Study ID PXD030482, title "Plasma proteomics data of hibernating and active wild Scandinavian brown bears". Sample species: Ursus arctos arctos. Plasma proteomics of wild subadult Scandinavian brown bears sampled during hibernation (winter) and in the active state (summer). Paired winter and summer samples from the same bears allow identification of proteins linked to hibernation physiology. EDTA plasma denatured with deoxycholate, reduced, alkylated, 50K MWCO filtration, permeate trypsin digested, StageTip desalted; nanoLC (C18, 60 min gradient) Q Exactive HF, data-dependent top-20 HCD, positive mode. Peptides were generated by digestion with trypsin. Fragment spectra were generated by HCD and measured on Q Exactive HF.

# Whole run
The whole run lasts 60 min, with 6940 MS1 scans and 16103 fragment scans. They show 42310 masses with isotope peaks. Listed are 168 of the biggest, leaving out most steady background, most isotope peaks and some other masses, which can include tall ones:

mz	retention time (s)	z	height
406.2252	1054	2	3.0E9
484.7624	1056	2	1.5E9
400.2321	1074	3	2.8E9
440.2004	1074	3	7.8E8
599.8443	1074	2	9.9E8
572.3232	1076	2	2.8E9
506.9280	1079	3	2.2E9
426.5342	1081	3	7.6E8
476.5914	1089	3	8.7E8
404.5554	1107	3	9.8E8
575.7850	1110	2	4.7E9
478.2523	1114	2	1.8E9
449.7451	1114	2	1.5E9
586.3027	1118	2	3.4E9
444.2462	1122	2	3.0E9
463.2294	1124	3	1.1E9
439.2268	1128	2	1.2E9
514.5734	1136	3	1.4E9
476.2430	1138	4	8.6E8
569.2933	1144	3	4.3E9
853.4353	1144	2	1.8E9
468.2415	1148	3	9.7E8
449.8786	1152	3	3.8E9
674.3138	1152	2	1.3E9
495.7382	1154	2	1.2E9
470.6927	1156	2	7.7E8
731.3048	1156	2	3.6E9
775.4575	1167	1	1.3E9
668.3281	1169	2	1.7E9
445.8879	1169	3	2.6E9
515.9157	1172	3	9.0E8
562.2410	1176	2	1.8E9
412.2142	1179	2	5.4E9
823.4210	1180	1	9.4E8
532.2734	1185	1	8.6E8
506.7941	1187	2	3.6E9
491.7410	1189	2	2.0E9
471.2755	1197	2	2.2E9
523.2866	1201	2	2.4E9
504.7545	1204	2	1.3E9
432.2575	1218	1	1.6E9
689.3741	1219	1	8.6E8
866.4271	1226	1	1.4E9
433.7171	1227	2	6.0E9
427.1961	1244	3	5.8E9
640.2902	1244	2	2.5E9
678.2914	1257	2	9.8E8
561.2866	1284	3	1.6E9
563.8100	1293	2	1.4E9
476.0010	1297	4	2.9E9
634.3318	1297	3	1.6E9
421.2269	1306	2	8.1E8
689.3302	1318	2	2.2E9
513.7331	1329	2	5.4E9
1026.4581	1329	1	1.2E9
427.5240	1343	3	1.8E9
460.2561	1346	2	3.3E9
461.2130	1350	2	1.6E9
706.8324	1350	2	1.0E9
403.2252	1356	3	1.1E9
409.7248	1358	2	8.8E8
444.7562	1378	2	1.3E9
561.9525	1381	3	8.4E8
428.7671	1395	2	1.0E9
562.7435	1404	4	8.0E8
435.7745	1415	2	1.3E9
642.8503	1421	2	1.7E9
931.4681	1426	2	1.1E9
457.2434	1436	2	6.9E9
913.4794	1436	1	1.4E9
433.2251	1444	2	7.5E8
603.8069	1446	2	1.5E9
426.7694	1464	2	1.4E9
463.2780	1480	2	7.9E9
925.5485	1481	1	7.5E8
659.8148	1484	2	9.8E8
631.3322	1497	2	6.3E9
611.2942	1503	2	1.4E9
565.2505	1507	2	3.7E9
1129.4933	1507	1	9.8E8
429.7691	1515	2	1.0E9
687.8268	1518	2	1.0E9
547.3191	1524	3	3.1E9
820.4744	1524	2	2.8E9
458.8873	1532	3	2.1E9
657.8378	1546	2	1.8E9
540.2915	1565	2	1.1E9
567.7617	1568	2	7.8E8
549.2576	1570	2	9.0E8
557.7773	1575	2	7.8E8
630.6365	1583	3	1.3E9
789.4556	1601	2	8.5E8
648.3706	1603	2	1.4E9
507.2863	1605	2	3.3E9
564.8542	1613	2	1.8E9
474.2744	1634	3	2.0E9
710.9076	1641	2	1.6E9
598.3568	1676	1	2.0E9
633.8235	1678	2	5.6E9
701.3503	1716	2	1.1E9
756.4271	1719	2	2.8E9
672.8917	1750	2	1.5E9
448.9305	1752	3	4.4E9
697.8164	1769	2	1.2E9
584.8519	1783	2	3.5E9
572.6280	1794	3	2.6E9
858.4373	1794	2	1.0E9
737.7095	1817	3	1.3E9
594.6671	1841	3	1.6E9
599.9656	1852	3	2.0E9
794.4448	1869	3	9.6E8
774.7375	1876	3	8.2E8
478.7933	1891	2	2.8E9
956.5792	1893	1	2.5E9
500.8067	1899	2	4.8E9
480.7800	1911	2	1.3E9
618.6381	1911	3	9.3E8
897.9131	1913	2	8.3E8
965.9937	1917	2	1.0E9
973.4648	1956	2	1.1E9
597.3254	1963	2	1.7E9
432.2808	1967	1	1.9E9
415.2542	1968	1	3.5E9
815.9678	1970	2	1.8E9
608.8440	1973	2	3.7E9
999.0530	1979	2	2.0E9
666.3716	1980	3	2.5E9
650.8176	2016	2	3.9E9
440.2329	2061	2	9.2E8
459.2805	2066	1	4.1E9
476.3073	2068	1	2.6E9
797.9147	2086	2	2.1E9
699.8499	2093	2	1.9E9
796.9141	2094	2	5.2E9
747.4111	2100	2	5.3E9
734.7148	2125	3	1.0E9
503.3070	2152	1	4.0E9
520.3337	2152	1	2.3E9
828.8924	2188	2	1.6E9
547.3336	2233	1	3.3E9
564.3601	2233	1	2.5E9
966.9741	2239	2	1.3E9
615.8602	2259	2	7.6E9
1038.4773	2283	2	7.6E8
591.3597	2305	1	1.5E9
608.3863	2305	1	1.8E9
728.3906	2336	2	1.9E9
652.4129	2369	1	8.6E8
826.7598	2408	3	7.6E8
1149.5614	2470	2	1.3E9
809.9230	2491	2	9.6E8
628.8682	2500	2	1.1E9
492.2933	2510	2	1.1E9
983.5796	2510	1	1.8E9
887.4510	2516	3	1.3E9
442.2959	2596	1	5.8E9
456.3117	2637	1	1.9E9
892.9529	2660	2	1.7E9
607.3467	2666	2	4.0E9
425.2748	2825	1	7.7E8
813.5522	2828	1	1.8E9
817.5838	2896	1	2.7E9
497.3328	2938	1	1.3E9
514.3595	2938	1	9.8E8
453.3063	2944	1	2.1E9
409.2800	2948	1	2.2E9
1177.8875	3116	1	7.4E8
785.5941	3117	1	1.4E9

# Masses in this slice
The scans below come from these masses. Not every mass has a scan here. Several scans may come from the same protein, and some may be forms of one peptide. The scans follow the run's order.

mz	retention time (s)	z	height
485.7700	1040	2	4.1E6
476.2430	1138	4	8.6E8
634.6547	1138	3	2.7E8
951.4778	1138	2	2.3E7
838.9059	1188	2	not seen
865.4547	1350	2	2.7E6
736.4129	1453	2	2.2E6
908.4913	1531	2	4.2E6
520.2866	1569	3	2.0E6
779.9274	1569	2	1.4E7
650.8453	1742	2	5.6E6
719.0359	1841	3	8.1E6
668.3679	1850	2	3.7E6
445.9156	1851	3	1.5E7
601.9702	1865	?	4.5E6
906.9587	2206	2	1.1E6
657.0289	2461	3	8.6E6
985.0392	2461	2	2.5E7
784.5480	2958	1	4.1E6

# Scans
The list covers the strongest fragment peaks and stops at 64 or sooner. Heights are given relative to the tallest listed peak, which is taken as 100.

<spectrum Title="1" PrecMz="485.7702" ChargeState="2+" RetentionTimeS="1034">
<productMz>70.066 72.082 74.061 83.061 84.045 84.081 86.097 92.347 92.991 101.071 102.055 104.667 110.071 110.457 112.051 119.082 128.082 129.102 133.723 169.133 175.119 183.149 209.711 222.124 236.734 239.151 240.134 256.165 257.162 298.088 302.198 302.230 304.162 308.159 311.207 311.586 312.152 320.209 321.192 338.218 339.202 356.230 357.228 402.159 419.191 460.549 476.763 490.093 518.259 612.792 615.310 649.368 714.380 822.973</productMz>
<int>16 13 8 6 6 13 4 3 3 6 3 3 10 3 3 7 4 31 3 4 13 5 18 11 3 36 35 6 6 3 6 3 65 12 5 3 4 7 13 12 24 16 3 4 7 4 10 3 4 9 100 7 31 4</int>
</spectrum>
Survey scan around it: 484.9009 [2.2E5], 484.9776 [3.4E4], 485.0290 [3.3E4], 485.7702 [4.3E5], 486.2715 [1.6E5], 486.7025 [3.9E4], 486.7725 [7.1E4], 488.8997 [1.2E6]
Fragment annotation: [(175.12, "y(1)"), (304.16, "y(2)"), (419.19, "y(3)"), (518.26, "y(4)"), (615.31, "y(5)"), (308.16, "y(5) 2+"), (714.38, "y(6)"), (257.16, "b(2)"), (356.23, "b(3)"), (402.16, "y(3)-NH3"), (239.15, "b(2)-H2O"), (240.13, "b(2)-NH3"), (338.22, "b(3)-H2O"), (339.20, "b(3)-NH3"), (649.37, "b(6)-H2O"), (101.07, "a(1)"), (476.76, "prec-H2O 2+"), (70.07, "Imm-P"), (72.08, "Imm-V"), (84.05, "Imm-E-H2O"), (84.08, "Imm-K-NH3"), (102.06, "Imm-E")]
Plausible peptides:
#1 QKVPVDER - 99%

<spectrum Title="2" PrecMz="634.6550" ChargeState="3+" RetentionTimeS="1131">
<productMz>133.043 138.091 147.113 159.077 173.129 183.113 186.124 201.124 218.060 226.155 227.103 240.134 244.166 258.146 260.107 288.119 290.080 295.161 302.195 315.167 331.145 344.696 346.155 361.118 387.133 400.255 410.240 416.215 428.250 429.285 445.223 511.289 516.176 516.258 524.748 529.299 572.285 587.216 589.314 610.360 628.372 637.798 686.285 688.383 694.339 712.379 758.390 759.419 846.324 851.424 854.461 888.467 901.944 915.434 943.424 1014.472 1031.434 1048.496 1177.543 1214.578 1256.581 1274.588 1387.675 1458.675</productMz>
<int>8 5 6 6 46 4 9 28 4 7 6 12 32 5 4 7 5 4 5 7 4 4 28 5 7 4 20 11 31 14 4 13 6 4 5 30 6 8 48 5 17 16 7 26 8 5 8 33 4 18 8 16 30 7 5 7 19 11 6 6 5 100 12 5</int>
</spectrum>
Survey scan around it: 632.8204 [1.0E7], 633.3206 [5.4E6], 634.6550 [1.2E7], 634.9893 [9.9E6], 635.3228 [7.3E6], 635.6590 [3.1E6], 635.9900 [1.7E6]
Fragment annotation: [(147.11, "y(1)"), (244.17, "y(2)"), (429.29, "y(4)"), (589.31, "y(5)"), (295.16, "y(5) 2+"), (688.38, "y(6)"), (344.70, "y(6) 2+"), (759.42, "y(7)"), (888.47, "y(8)"), (1048.50, "y(9)"), (524.75, "y(9) 2+"), (1177.54, "y(10)"), (1274.59, "y(11)"), (637.80, "y(11) 2+"), (1387.68, "y(12)"), (694.34, "y(12) 2+"), (758.39, "y(13) 2+"), (851.42, "y(15) 2+"), (901.94, "y(16) 2+"), (201.12, "b(2)"), (258.15, "b(3)"), (628.37, "b(6)"), (854.46, "b(8)"), (1214.58, "b(11)"), (226.16, "y(2)-H2O"), (572.29, "y(5)-NH3"), (1256.58, "y(11)-H2O"), (183.11, "b(2)-H2O"), (240.13, "b(3)-H2O"), (610.36, "b(6)-H2O"), (173.13, "a(2)"), (159.08, "internal TG"), (186.12, "internal GK"), (218.06, "internal C[+57.0215]G"), (227.10, "internal PE"), (260.11, "internal VC[+57.0215]"), (288.12, "internal TGE"), (290.08, "internal EC[+57.0215]"), (315.17, "internal GEK"), (331.15, "internal AVC[+57.0215]"), (346.16, "internal C[+57.0215]GK"), (361.12, "internal C[+57.0215]EA"), (387.13, "internal PEC[+57.0215]"), (416.22, "internal TGEK"), (428.25, "internal GEKL"), (445.22, "internal VC[+57.0215]GK"), (516.18, "internal PEC[+57.0215]E"), (587.22, "internal PEC[+57.0215]EA"), (686.29, "internal PEC[+57.0215]EAV"), (133.04, "Imm-C(cam)")]
Plausible peptides:
#1 VTGEKLPEC[+57.0215]EAVC[+57.0215]GKPK - 99%

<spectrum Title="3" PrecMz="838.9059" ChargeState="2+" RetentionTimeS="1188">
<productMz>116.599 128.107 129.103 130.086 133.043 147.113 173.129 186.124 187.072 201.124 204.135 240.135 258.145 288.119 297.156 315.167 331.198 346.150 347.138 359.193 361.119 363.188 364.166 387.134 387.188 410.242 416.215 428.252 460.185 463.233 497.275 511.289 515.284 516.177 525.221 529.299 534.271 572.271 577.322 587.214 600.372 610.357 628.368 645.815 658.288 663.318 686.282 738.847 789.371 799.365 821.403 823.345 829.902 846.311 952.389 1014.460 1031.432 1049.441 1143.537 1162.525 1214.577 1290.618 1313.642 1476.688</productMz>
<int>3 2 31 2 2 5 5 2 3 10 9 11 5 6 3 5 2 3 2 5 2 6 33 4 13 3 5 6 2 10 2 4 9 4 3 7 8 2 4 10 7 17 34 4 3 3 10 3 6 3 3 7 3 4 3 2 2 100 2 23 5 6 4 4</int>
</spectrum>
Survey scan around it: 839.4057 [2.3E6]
Compared with scan 2, this peptide measures about 225.15 Da lighter. Shared peaks include that scan's b(2), b(3), b(6), b(11) and y(1). Shifted by that mass: scan 2's y(4) to 204.14 (y(2) here), y(5) to 364.17 (y(3) here), y(6) to 463.23 (y(4) here), y(7) to 534.27 (y(5) here), y(8) to 663.32 (y(6) here).
Fragment annotation: [(147.11, "y(1)"), (204.14, "y(2)"), (364.17, "y(3)"), (463.23, "y(4)"), (534.27, "y(5)"), (663.32, "y(6)"), (823.35, "y(7)"), (952.39, "y(8)"), (1049.44, "y(9)"), (525.22, "y(9) 2+"), (1162.53, "y(10)"), (1290.62, "y(11)"), (645.82, "y(11) 2+"), (1476.69, "y(13)"), (738.85, "y(13) 2+"), (789.37, "y(14) 2+"), (201.12, "b(2)"), (258.15, "b(3)"), (387.19, "b(4)"), (515.28, "b(5)"), (628.37, "b(6)"), (1143.54, "b(10)"), (572.27, "b(10) 2+"), (1214.58, "b(11)"), (1313.64, "b(12)"), (129.10, "y(1)-H2O"), (130.09, "y(1)-NH3"), (186.12, "y(2)-H2O"), (347.14, "y(3)-NH3"), (1031.43, "y(9)-H2O"), (240.14, "b(3)-H2O"), (497.28, "b(5)-H2O"), (610.36, "b(6)-H2O"), (173.13, "a(2)"), (359.19, "a(4)"), (600.37, "a(6)"), (829.90, "prec-H2O 2+"), (187.07, "internal GE"), (288.12, "internal TGE"), (297.16, "internal GEK-H2O"), (315.17, "internal GEK"), (361.12, "internal C[+57.0215]EA"), (387.13, "internal PEC[+57.0215]"), (416.22, "internal TGEK"), (428.25, "internal GEKL"), (460.19, "internal C[+57.0215]EAV"), (516.18, "internal PEC[+57.0215]E"), (587.21, "internal PEC[+57.0215]EA"), (686.28, "internal PEC[+57.0215]EAV"), (133.04, "Imm-C(cam)")]
Plausible peptides:
#1 VTGEKLPEC[+57.0215]EAVC[+57.0215]GK - 99%

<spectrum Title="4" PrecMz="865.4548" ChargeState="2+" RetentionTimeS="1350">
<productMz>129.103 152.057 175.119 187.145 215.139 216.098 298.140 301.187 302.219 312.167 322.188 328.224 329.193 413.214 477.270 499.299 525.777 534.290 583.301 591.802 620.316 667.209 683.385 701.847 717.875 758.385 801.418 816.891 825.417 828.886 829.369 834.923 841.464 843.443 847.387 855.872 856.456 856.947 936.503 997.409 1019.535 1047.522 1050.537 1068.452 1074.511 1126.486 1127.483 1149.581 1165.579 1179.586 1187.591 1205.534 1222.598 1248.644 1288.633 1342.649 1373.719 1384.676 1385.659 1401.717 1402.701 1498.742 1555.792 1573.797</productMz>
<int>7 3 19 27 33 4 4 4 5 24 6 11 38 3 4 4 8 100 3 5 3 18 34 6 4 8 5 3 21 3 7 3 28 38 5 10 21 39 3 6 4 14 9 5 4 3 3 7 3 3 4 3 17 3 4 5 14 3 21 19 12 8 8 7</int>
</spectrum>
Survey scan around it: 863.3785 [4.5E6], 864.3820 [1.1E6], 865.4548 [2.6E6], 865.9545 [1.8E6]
Fragment annotation: [(175.12, "y(1)"), (329.19, "y(3)"), (499.30, "y(5)"), (683.39, "y(7)"), (477.27, "y(9) 2+"), (534.29, "y(10) 2+"), (591.80, "y(11) 2+"), (620.32, "y(12) 2+"), (701.85, "y(13) 2+"), (758.39, "y(14) 2+"), (215.14, "b(2)"), (328.22, "b(3)"), (1047.52, "b(9)"), (1288.63, "b(12)"), (1401.72, "b(13)"), (1555.79, "b(15)"), (312.17, "y(3)-NH3"), (936.50, "y(9)-NH3"), (1050.54, "y(10)-NH3"), (525.78, "y(10)-NH3 2+"), (1165.58, "y(11)-NH3"), (1222.60, "y(12)-NH3"), (1385.66, "y(13)-NH3"), (1384.68, "b(13)-NH3"), (187.15, "a(2)"), (1019.54, "a(9)"), (1373.72, "a(13)"), (856.46, "prec-H2O 2+"), (856.95, "prec-NH3 2+")]
Plausible peptides:
#1 TIIYGDNNRPSGIPGR - 99%

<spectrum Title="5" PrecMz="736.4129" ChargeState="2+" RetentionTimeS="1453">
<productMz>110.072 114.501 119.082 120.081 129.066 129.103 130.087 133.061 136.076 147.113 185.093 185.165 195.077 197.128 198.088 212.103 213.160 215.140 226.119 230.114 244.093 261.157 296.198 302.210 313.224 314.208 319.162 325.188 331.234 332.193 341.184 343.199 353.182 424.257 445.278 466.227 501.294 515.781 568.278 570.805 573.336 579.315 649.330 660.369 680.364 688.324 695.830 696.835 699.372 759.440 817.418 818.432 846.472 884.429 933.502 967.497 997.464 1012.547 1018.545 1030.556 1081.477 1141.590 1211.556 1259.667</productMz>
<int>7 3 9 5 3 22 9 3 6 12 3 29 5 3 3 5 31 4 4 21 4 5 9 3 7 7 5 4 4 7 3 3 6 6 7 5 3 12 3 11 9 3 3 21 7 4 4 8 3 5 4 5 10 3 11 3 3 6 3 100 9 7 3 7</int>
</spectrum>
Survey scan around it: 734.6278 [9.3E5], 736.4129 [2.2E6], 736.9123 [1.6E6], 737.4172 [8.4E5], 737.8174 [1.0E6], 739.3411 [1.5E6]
Fragment annotation: [(147.11, "y(1)"), (332.19, "y(3)"), (445.28, "y(4)"), (573.34, "y(6)"), (660.37, "y(7)"), (759.44, "y(8)"), (846.47, "y(9)"), (933.50, "y(10)"), (1030.56, "y(11)"), (515.78, "y(11) 2+"), (1259.67, "y(13)"), (213.16, "b(2)"), (314.21, "b(3)"), (129.10, "y(1)-H2O"), (130.09, "y(1)-NH3"), (1012.55, "y(11)-H2O"), (1141.59, "y(12)-NH3"), (570.81, "y(12)-H2O 2+"), (296.20, "b(3)-H2O"), (424.26, "b(4)-H2O"), (185.17, "a(2)"), (129.07, "internal GA"), (185.09, "internal PS"), (197.13, "internal LT-H2O"), (212.10, "internal TQ-H2O"), (215.14, "internal LT"), (226.12, "internal QP"), (230.11, "internal TQ"), (325.19, "internal LTQ-H2O"), (343.20, "internal LTQ")]
Plausible peptides:
#1 VLTQPSSVSGALGQK - 99%

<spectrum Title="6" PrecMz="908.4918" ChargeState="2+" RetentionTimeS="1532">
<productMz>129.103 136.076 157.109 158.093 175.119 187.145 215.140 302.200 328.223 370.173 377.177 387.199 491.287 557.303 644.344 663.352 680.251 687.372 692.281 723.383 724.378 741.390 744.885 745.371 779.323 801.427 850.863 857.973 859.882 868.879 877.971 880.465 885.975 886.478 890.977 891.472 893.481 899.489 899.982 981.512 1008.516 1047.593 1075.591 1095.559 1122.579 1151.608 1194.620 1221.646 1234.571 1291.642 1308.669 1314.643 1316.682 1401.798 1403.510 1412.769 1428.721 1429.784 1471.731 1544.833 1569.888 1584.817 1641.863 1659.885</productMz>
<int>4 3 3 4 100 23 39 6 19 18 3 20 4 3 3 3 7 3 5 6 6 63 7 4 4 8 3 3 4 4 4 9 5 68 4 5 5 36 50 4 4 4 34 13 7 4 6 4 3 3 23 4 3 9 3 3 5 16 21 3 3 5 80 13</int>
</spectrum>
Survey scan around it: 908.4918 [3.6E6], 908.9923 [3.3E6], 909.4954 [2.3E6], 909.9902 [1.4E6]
Fragment annotation: no ion series assigned
Plausible peptides: unidentified

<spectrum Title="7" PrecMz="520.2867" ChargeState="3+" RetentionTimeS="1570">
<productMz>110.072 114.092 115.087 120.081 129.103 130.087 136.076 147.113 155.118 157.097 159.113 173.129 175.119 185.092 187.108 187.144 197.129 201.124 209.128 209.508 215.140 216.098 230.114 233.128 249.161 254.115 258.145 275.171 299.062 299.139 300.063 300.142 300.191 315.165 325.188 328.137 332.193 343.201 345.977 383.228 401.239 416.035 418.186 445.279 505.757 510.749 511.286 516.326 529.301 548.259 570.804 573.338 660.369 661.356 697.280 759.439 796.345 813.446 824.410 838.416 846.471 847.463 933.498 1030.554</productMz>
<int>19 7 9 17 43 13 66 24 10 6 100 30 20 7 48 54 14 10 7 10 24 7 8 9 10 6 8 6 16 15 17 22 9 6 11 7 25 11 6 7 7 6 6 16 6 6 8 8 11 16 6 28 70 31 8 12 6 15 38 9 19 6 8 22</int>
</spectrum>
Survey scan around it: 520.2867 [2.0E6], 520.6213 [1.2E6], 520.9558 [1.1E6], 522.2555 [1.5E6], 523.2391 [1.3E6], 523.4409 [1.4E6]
Compared with scan 5, the neutral mass is about 87.03 Da heavier. Recurring here: scan 5's y(3), y(4), y(6), y(7), y(8), y(9), y(10) and y(11). Shifted by that mass: that scan's b(2) to 300.19 (b(3) here), b(3) to 401.24 (b(4) here).
Fragment annotation: [(147.11, "y(1)"), (275.17, "y(2)"), (332.19, "y(3)"), (445.28, "y(4)"), (573.34, "y(6)"), (660.37, "y(7)"), (759.44, "y(8)"), (846.47, "y(9)"), (933.50, "y(10)"), (1030.55, "y(11)"), (187.11, "b(2)"), (300.19, "b(3)"), (401.24, "b(4)"), (529.30, "b(5)"), (129.10, "y(1)-H2O"), (130.09, "y(1)-NH3"), (258.15, "y(2)-NH3"), (315.17, "y(3)-NH3"), (570.80, "y(12)-H2O 2+"), (383.23, "b(4)-H2O"), (511.29, "b(5)-H2O"), (159.11, "a(2)"), (157.10, "internal PS-CO"), (185.09, "internal PS"), (187.14, "internal LT-CO"), (197.13, "internal LT-H2O"), (215.14, "internal LT"), (216.10, "internal SGA"), (230.11, "internal TQ"), (325.19, "internal LTQ-H2O"), (343.20, "internal LTQ")]
Plausible peptides:
#1 SVLTQPSSVSGALGQK - 99%

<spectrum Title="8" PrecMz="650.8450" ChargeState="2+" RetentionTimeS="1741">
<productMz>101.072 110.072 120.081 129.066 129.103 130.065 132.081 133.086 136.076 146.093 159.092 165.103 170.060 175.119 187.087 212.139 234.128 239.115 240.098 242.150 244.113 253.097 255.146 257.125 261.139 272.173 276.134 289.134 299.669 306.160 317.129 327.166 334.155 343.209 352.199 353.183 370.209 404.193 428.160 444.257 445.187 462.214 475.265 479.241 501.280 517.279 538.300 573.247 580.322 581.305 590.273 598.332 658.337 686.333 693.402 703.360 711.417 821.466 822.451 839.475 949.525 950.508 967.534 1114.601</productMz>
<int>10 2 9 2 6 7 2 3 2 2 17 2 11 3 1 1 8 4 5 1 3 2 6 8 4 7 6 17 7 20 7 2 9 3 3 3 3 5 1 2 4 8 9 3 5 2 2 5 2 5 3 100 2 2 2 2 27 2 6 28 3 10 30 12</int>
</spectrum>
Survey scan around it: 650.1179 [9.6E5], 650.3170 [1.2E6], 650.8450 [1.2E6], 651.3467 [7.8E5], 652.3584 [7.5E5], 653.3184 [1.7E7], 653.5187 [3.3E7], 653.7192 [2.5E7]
Fragment annotation: [(175.12, "y(1)"), (272.17, "y(2)"), (343.21, "y(3)"), (444.26, "y(4)"), (501.28, "y(5)"), (598.33, "y(6)"), (299.67, "y(6) 2+"), (711.42, "y(7)"), (839.48, "y(8)"), (967.53, "y(9)"), (1114.60, "y(10)"), (334.16, "b(2)"), (462.21, "b(3)"), (590.27, "b(4)"), (703.36, "b(5)"), (255.15, "y(2)-NH3"), (580.32, "y(6)-H2O"), (581.31, "y(6)-NH3"), (693.40, "y(7)-H2O"), (821.47, "y(8)-H2O"), (822.45, "y(8)-NH3"), (949.53, "y(9)-H2O"), (950.51, "y(9)-NH3"), (475.27, "y(9)-H2O 2+"), (445.19, "b(3)-NH3"), (573.25, "b(4)-NH3"), (686.33, "b(5)-NH3"), (306.16, "a(2)"), (242.15, "internal QL"), (257.13, "internal QQ"), (276.13, "internal FQ"), (327.17, "internal PGTA"), (370.21, "internal QQL"), (404.19, "internal FQQ"), (517.28, "internal FQQL"), (101.07, "Imm-Q"), (120.08, "Imm-F"), (159.09, "Imm-W")]
Plausible peptides:
#1 WFQQLPGTAPR - 99%

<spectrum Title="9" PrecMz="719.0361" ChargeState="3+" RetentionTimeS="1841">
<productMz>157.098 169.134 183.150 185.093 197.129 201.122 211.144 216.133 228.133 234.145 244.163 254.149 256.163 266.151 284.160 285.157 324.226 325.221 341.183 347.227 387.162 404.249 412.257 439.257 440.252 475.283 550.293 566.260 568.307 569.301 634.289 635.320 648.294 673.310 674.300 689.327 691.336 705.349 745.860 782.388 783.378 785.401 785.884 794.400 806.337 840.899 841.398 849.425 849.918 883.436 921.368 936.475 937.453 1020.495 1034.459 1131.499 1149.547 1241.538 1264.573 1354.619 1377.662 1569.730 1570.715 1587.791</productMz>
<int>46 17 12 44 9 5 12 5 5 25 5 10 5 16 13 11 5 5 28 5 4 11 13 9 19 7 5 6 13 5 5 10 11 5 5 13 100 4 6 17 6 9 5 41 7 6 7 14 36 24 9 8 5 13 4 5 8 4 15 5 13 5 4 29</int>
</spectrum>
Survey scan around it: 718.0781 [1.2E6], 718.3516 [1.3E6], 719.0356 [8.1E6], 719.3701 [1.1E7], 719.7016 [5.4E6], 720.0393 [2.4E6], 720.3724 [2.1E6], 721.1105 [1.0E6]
Fragment annotation: [(234.15, "y(2)"), (347.23, "y(3)"), (404.25, "y(4)"), (475.28, "y(5)"), (635.32, "y(6)"), (782.39, "y(7)"), (883.44, "y(8)"), (1020.50, "y(9)"), (1149.55, "y(10)"), (1264.57, "y(11)"), (1377.66, "y(12)"), (689.33, "y(12) 2+"), (745.86, "y(13) 2+"), (1587.79, "y(14)"), (794.40, "y(14) 2+"), (936.48, "y(17) 2+"), (185.09, "b(2)"), (284.16, "b(3)"), (341.18, "b(4)"), (440.25, "b(5)"), (568.31, "b(6)"), (840.90, "b(15) 2+"), (216.13, "y(2)-H2O"), (566.26, "y(10)-H2O 2+"), (785.40, "y(14)-H2O 2+"), (785.88, "y(14)-NH3 2+"), (849.43, "y(15)-H2O 2+"), (849.92, "y(15)-NH3 2+"), (266.15, "b(3)-H2O"), (550.29, "b(6)-H2O"), (157.10, "a(2)"), (256.16, "a(3)"), (412.26, "a(5)"), (169.13, "internal PV-CO"), (183.15, "internal PI-CO"), (197.13, "internal PV"), (201.12, "internal LS"), (211.14, "internal PI"), (228.13, "internal VQ"), (254.15, "internal PVG"), (285.16, "internal GVQ"), (439.26, "internal PILN[+0.9840]"), (841.40, "b(15) 2+ isotope")]
Plausible peptides:
#1 SPVGVQPILN[+0.9840]EHTFC[+57.0215]AGLSK - 98%

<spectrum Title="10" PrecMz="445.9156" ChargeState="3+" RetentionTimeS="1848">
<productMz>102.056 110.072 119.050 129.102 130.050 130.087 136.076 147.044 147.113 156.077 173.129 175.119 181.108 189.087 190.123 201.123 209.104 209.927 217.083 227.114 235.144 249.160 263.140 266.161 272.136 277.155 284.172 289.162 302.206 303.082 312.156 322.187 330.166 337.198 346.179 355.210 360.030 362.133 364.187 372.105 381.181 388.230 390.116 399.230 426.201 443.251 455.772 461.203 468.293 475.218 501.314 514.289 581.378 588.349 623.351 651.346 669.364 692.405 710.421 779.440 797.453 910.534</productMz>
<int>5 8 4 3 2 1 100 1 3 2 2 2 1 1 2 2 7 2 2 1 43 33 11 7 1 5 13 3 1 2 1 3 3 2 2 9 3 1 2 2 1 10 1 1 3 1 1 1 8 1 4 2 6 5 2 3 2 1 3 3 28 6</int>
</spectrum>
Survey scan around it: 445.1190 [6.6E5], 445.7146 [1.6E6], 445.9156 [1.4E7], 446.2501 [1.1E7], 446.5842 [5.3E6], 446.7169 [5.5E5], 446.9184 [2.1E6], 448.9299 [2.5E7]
Fragment annotation: [(147.11, "y(1)"), (284.17, "y(2)"), (355.21, "y(3)"), (468.29, "y(4)"), (581.38, "y(5)"), (710.42, "y(6)"), (797.45, "y(7)"), (399.23, "y(7) 2+"), (910.53, "y(8)"), (455.77, "y(8) 2+"), (263.14, "b(2)"), (426.20, "b(3)"), (129.10, "y(1)-H2O"), (130.09, "y(1)-NH3"), (266.16, "y(2)-H2O"), (337.20, "y(3)-H2O"), (692.41, "y(6)-H2O"), (779.44, "y(7)-H2O"), (235.14, "a(2)"), (173.13, "internal IS-CO"), (181.11, "internal AH-CO"), (189.09, "internal SE-CO"), (201.12, "internal IS"), (209.10, "internal AH"), (217.08, "internal SE"), (249.16, "internal YI-CO"), (277.16, "internal YI"), (312.16, "internal ISE-H2O"), (322.19, "internal LAH"), (330.17, "internal ISE"), (346.18, "internal YIS-H2O"), (364.19, "internal YIS"), (443.25, "internal ISEL"), (102.06, "Imm-E"), (110.07, "Imm-H"), (136.08, "Imm-Y")]
Plausible peptides:
#1 YVYISELLAHK - 99%

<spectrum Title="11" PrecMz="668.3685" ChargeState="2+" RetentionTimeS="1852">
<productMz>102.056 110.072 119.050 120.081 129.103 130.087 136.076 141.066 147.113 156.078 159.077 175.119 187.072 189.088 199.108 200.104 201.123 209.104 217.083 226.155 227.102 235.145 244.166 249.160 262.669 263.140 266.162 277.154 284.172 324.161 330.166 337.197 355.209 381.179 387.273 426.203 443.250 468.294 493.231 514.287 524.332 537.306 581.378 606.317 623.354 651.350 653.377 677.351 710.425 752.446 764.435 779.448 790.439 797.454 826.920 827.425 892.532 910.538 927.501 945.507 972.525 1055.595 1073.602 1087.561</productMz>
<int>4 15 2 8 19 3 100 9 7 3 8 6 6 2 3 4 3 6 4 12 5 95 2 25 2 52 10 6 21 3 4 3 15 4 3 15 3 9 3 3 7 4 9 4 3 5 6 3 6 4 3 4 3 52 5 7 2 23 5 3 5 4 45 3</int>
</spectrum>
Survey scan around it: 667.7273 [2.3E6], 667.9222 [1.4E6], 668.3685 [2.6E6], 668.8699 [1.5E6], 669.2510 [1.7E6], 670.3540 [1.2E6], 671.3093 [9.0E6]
Same neutral mass as scan 10, in a different charge state and at about the same time. Shared peaks include scan 10's y(1), y(2), y(3), y(4), y(5), y(6), y(7) and y(8).
Fragment annotation: [(147.11, "y(1)"), (284.17, "y(2)"), (355.21, "y(3)"), (468.29, "y(4)"), (581.38, "y(5)"), (710.43, "y(6)"), (797.45, "y(7)"), (910.54, "y(8)"), (1073.60, "y(9)"), (537.31, "y(9) 2+"), (263.14, "b(2)"), (426.20, "b(3)"), (129.10, "y(1)-H2O"), (130.09, "y(1)-NH3"), (266.16, "y(2)-H2O"), (337.20, "y(3)-H2O"), (779.45, "y(7)-H2O"), (892.53, "y(8)-H2O"), (1055.60, "y(9)-H2O"), (235.15, "a(2)"), (189.09, "internal SE-CO"), (201.12, "internal IS"), (209.10, "internal AH"), (217.08, "internal SE"), (249.16, "internal YI-CO"), (277.15, "internal YI"), (330.17, "internal ISE"), (443.25, "internal ISEL"), (493.23, "internal YISE"), (102.06, "Imm-E"), (110.07, "Imm-H"), (136.08, "Imm-Y")]
Plausible peptides:
#1 YVYISELLAHK - 99%

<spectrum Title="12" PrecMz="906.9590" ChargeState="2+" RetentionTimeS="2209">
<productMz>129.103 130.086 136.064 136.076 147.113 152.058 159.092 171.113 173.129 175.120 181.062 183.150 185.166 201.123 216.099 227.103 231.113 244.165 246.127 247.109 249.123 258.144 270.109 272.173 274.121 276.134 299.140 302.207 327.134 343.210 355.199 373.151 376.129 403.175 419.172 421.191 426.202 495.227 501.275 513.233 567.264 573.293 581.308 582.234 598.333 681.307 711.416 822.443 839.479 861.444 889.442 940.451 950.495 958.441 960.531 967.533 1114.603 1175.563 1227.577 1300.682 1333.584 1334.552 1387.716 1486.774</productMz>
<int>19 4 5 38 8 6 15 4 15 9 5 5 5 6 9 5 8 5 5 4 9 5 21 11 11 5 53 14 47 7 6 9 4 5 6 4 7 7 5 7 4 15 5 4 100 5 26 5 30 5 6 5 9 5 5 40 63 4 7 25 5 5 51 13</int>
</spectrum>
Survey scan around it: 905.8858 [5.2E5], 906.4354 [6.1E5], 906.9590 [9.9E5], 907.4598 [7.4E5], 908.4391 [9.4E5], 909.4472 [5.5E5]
Relative to scan 8, the neutral mass is about 512.23 Da heavier. The peaks in common include scan 8's y(2), y(3), y(5), y(6), y(7), y(8), y(9) and y(10).
Fragment annotation: [(175.12, "y(1)"), (272.17, "y(2)"), (343.21, "y(3)"), (501.28, "y(5)"), (598.33, "y(6)"), (711.42, "y(7)"), (839.48, "y(8)"), (967.53, "y(9)"), (1114.60, "y(10)"), (1300.68, "y(11)"), (1387.72, "y(12)"), (1486.77, "y(13)"), (327.13, "b(2)"), (426.20, "b(3)"), (513.23, "b(4)"), (581.31, "y(6)-NH3"), (822.44, "y(8)-NH3"), (495.23, "b(4)-H2O"), (681.31, "b(5)-H2O"), (299.14, "a(2)"), (274.12, "internal SW"), (276.13, "internal FQ"), (403.18, "internal SWF-H2O"), (421.19, "internal SWF"), (136.08, "Imm-Y"), (159.09, "Imm-W")]
Plausible peptides:
#1 YYVSWFQQLPGTAPR - 99%

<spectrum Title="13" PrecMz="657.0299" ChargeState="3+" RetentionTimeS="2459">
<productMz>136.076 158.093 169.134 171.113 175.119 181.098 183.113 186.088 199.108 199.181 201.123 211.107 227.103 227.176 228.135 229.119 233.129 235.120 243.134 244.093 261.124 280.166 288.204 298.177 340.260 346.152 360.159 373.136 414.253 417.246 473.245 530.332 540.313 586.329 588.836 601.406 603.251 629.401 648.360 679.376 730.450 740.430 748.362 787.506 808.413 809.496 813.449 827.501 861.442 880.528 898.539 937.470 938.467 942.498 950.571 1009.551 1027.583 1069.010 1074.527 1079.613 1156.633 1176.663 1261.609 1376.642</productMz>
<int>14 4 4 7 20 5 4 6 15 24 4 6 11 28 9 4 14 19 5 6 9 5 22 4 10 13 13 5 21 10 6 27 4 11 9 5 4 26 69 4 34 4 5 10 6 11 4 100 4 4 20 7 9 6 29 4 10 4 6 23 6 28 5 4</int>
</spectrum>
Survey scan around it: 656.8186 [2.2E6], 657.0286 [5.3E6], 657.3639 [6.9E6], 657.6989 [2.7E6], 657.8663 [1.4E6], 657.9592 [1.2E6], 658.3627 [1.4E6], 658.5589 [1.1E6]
Fragment annotation: [(175.12, "y(1)"), (288.20, "y(2)"), (417.25, "y(3)"), (530.33, "y(4)"), (629.40, "y(5)"), (730.45, "y(6)"), (827.50, "y(7)"), (414.25, "y(7) 2+"), (898.54, "y(8)"), (1027.58, "y(9)"), (1156.63, "y(10)"), (227.18, "b(2)"), (340.26, "b(3)"), (586.33, "b(5)"), (813.45, "b(7)"), (942.50, "b(8)"), (158.09, "y(1)-NH3"), (809.50, "y(7)-H2O"), (880.53, "y(8)-H2O"), (199.18, "a(2)"), (171.11, "internal PT-CO"), (181.10, "internal PT-H2O"), (183.11, "internal TV-H2O"), (199.11, "internal PT"), (201.12, "internal TV"), (228.14, "internal LN"), (229.12, "internal DL"), (243.13, "internal LE"), (244.09, "internal NE"), (280.17, "internal PTV-H2O"), (298.18, "internal PTV"), (360.16, "internal LMD"), (373.14, "internal NEE"), (473.25, "internal LLMD")]
Plausible peptides:
#1 ILLMDLNEEAPTVLELR - 99%

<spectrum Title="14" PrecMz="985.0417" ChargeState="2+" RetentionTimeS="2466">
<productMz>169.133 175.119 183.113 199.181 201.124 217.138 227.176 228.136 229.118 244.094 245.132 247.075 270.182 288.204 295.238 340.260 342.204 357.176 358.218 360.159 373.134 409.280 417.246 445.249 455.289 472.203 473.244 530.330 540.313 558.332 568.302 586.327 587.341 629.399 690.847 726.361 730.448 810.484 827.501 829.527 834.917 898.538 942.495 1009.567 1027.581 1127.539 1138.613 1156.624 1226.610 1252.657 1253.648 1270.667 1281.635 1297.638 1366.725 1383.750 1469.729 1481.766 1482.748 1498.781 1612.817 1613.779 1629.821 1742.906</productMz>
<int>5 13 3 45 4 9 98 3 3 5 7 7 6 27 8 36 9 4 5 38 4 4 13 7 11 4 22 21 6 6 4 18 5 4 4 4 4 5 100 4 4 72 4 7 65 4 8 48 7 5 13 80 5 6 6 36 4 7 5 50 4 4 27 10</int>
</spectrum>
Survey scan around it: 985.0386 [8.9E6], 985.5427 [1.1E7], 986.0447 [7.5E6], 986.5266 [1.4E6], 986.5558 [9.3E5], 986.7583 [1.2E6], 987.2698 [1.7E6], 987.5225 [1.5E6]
Same neutral mass as scan 13, in a different charge state and at about the same time. Recurring here: scan 13's y(3), y(4), y(5), y(6), y(7), y(8), y(9) and y(10).
Fragment annotation: [(175.12, "y(1)"), (288.20, "y(2)"), (417.25, "y(3)"), (530.33, "y(4)"), (629.40, "y(5)"), (730.45, "y(6)"), (827.50, "y(7)"), (898.54, "y(8)"), (1027.58, "y(9)"), (1156.62, "y(10)"), (1270.67, "y(11)"), (1383.75, "y(12)"), (1498.78, "y(13)"), (1629.82, "y(14)"), (1742.91, "y(15)"), (227.18, "b(2)"), (340.26, "b(3)"), (586.33, "b(5)"), (942.50, "b(8)"), (1009.57, "y(9)-H2O"), (1138.61, "y(10)-H2O"), (1252.66, "y(11)-H2O"), (1253.65, "y(11)-NH3"), (1366.73, "y(12)-NH3"), (199.18, "a(2)"), (558.33, "a(5)"), (183.11, "internal TV-H2O"), (201.12, "internal TV"), (217.14, "internal LM-CO"), (228.14, "internal LN"), (229.12, "internal DL"), (244.09, "internal NE"), (245.13, "internal LM"), (247.08, "internal MD"), (342.20, "internal VLE"), (357.18, "internal LNE"), (358.22, "internal LLM"), (360.16, "internal LMD"), (373.13, "internal NEE"), (455.29, "internal VLEL"), (472.20, "internal DLNE"), (473.24, "internal LLMD")]
Plausible peptides:
#1 ILLMDLNEEAPTVLELR - 99%

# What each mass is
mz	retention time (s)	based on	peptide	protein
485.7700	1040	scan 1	QKVPVDER	Haptoglobin (A0A452S2W8)
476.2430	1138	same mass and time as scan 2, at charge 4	VTGEKLPEC[+57.0215]EAVC[+57.0215]GKPK	Haptoglobin (A0A452S2W8)
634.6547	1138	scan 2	VTGEKLPEC[+57.0215]EAVC[+57.0215]GKPK	Haptoglobin (A0A452S2W8)
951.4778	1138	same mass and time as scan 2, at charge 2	VTGEKLPEC[+57.0215]EAVC[+57.0215]GKPK	Haptoglobin (A0A452S2W8)
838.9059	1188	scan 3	VTGEKLPEC[+57.0215]EAVC[+57.0215]GK	Haptoglobin (A0A452S2W8)
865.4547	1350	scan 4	TIIYGDNNRPSGIPGR	Ig-like domain-containing protein (A0A452R3D9)
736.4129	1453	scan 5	VLTQPSSVSGALGQK	Ig-like domain-containing protein (A0A452R3D9)
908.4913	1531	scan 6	no label	-
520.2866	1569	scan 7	SVLTQPSSVSGALGQK	Ig-like domain-containing protein (A0A452R3D9)
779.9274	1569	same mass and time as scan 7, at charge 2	SVLTQPSSVSGALGQK	Ig-like domain-containing protein (A0A452R3D9)
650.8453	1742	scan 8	WFQQLPGTAPR	Ig-like domain-containing protein (A0A452R3D9)
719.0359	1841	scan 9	SPVGVQPILN[+0.9840]EHTFC[+57.0215]AGLSK	Haptoglobin (A0A452S2W8)
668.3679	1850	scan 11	YVYISELLAHK	PON1
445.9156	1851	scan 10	YVYISELLAHK	PON1
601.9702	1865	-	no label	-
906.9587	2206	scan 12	YYVSWFQQLPGTAPR	Ig-like domain-containing protein (A0A452R3D9)
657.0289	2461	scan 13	ILLMDLNEEAPTVLELR	PON1
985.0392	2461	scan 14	ILLMDLNEEAPTVLELR	PON1
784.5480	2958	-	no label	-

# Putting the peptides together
- Scans 1, 2, 3 and 9: 4 peptides of Haptoglobin (A0A452S2W8, Ursus americanus). These scans cover residues 77-93, 194-201 and 266-285 of its 346 residues.
- Scans 4, 5, 7, 8 and 12: 5 peptides of Ig-like domain-containing protein (A0A452R3D9, Ursus americanus). These scans cover residues 2-17 and 32-62 of its 104 residues.
- Scans 10, 11, 13 and 14: 2 peptides of Paraoxonase (PON1, A0A452QQ23, Ursus americanus). These scans cover residues 85-101 and 234-244 of its 355 residues.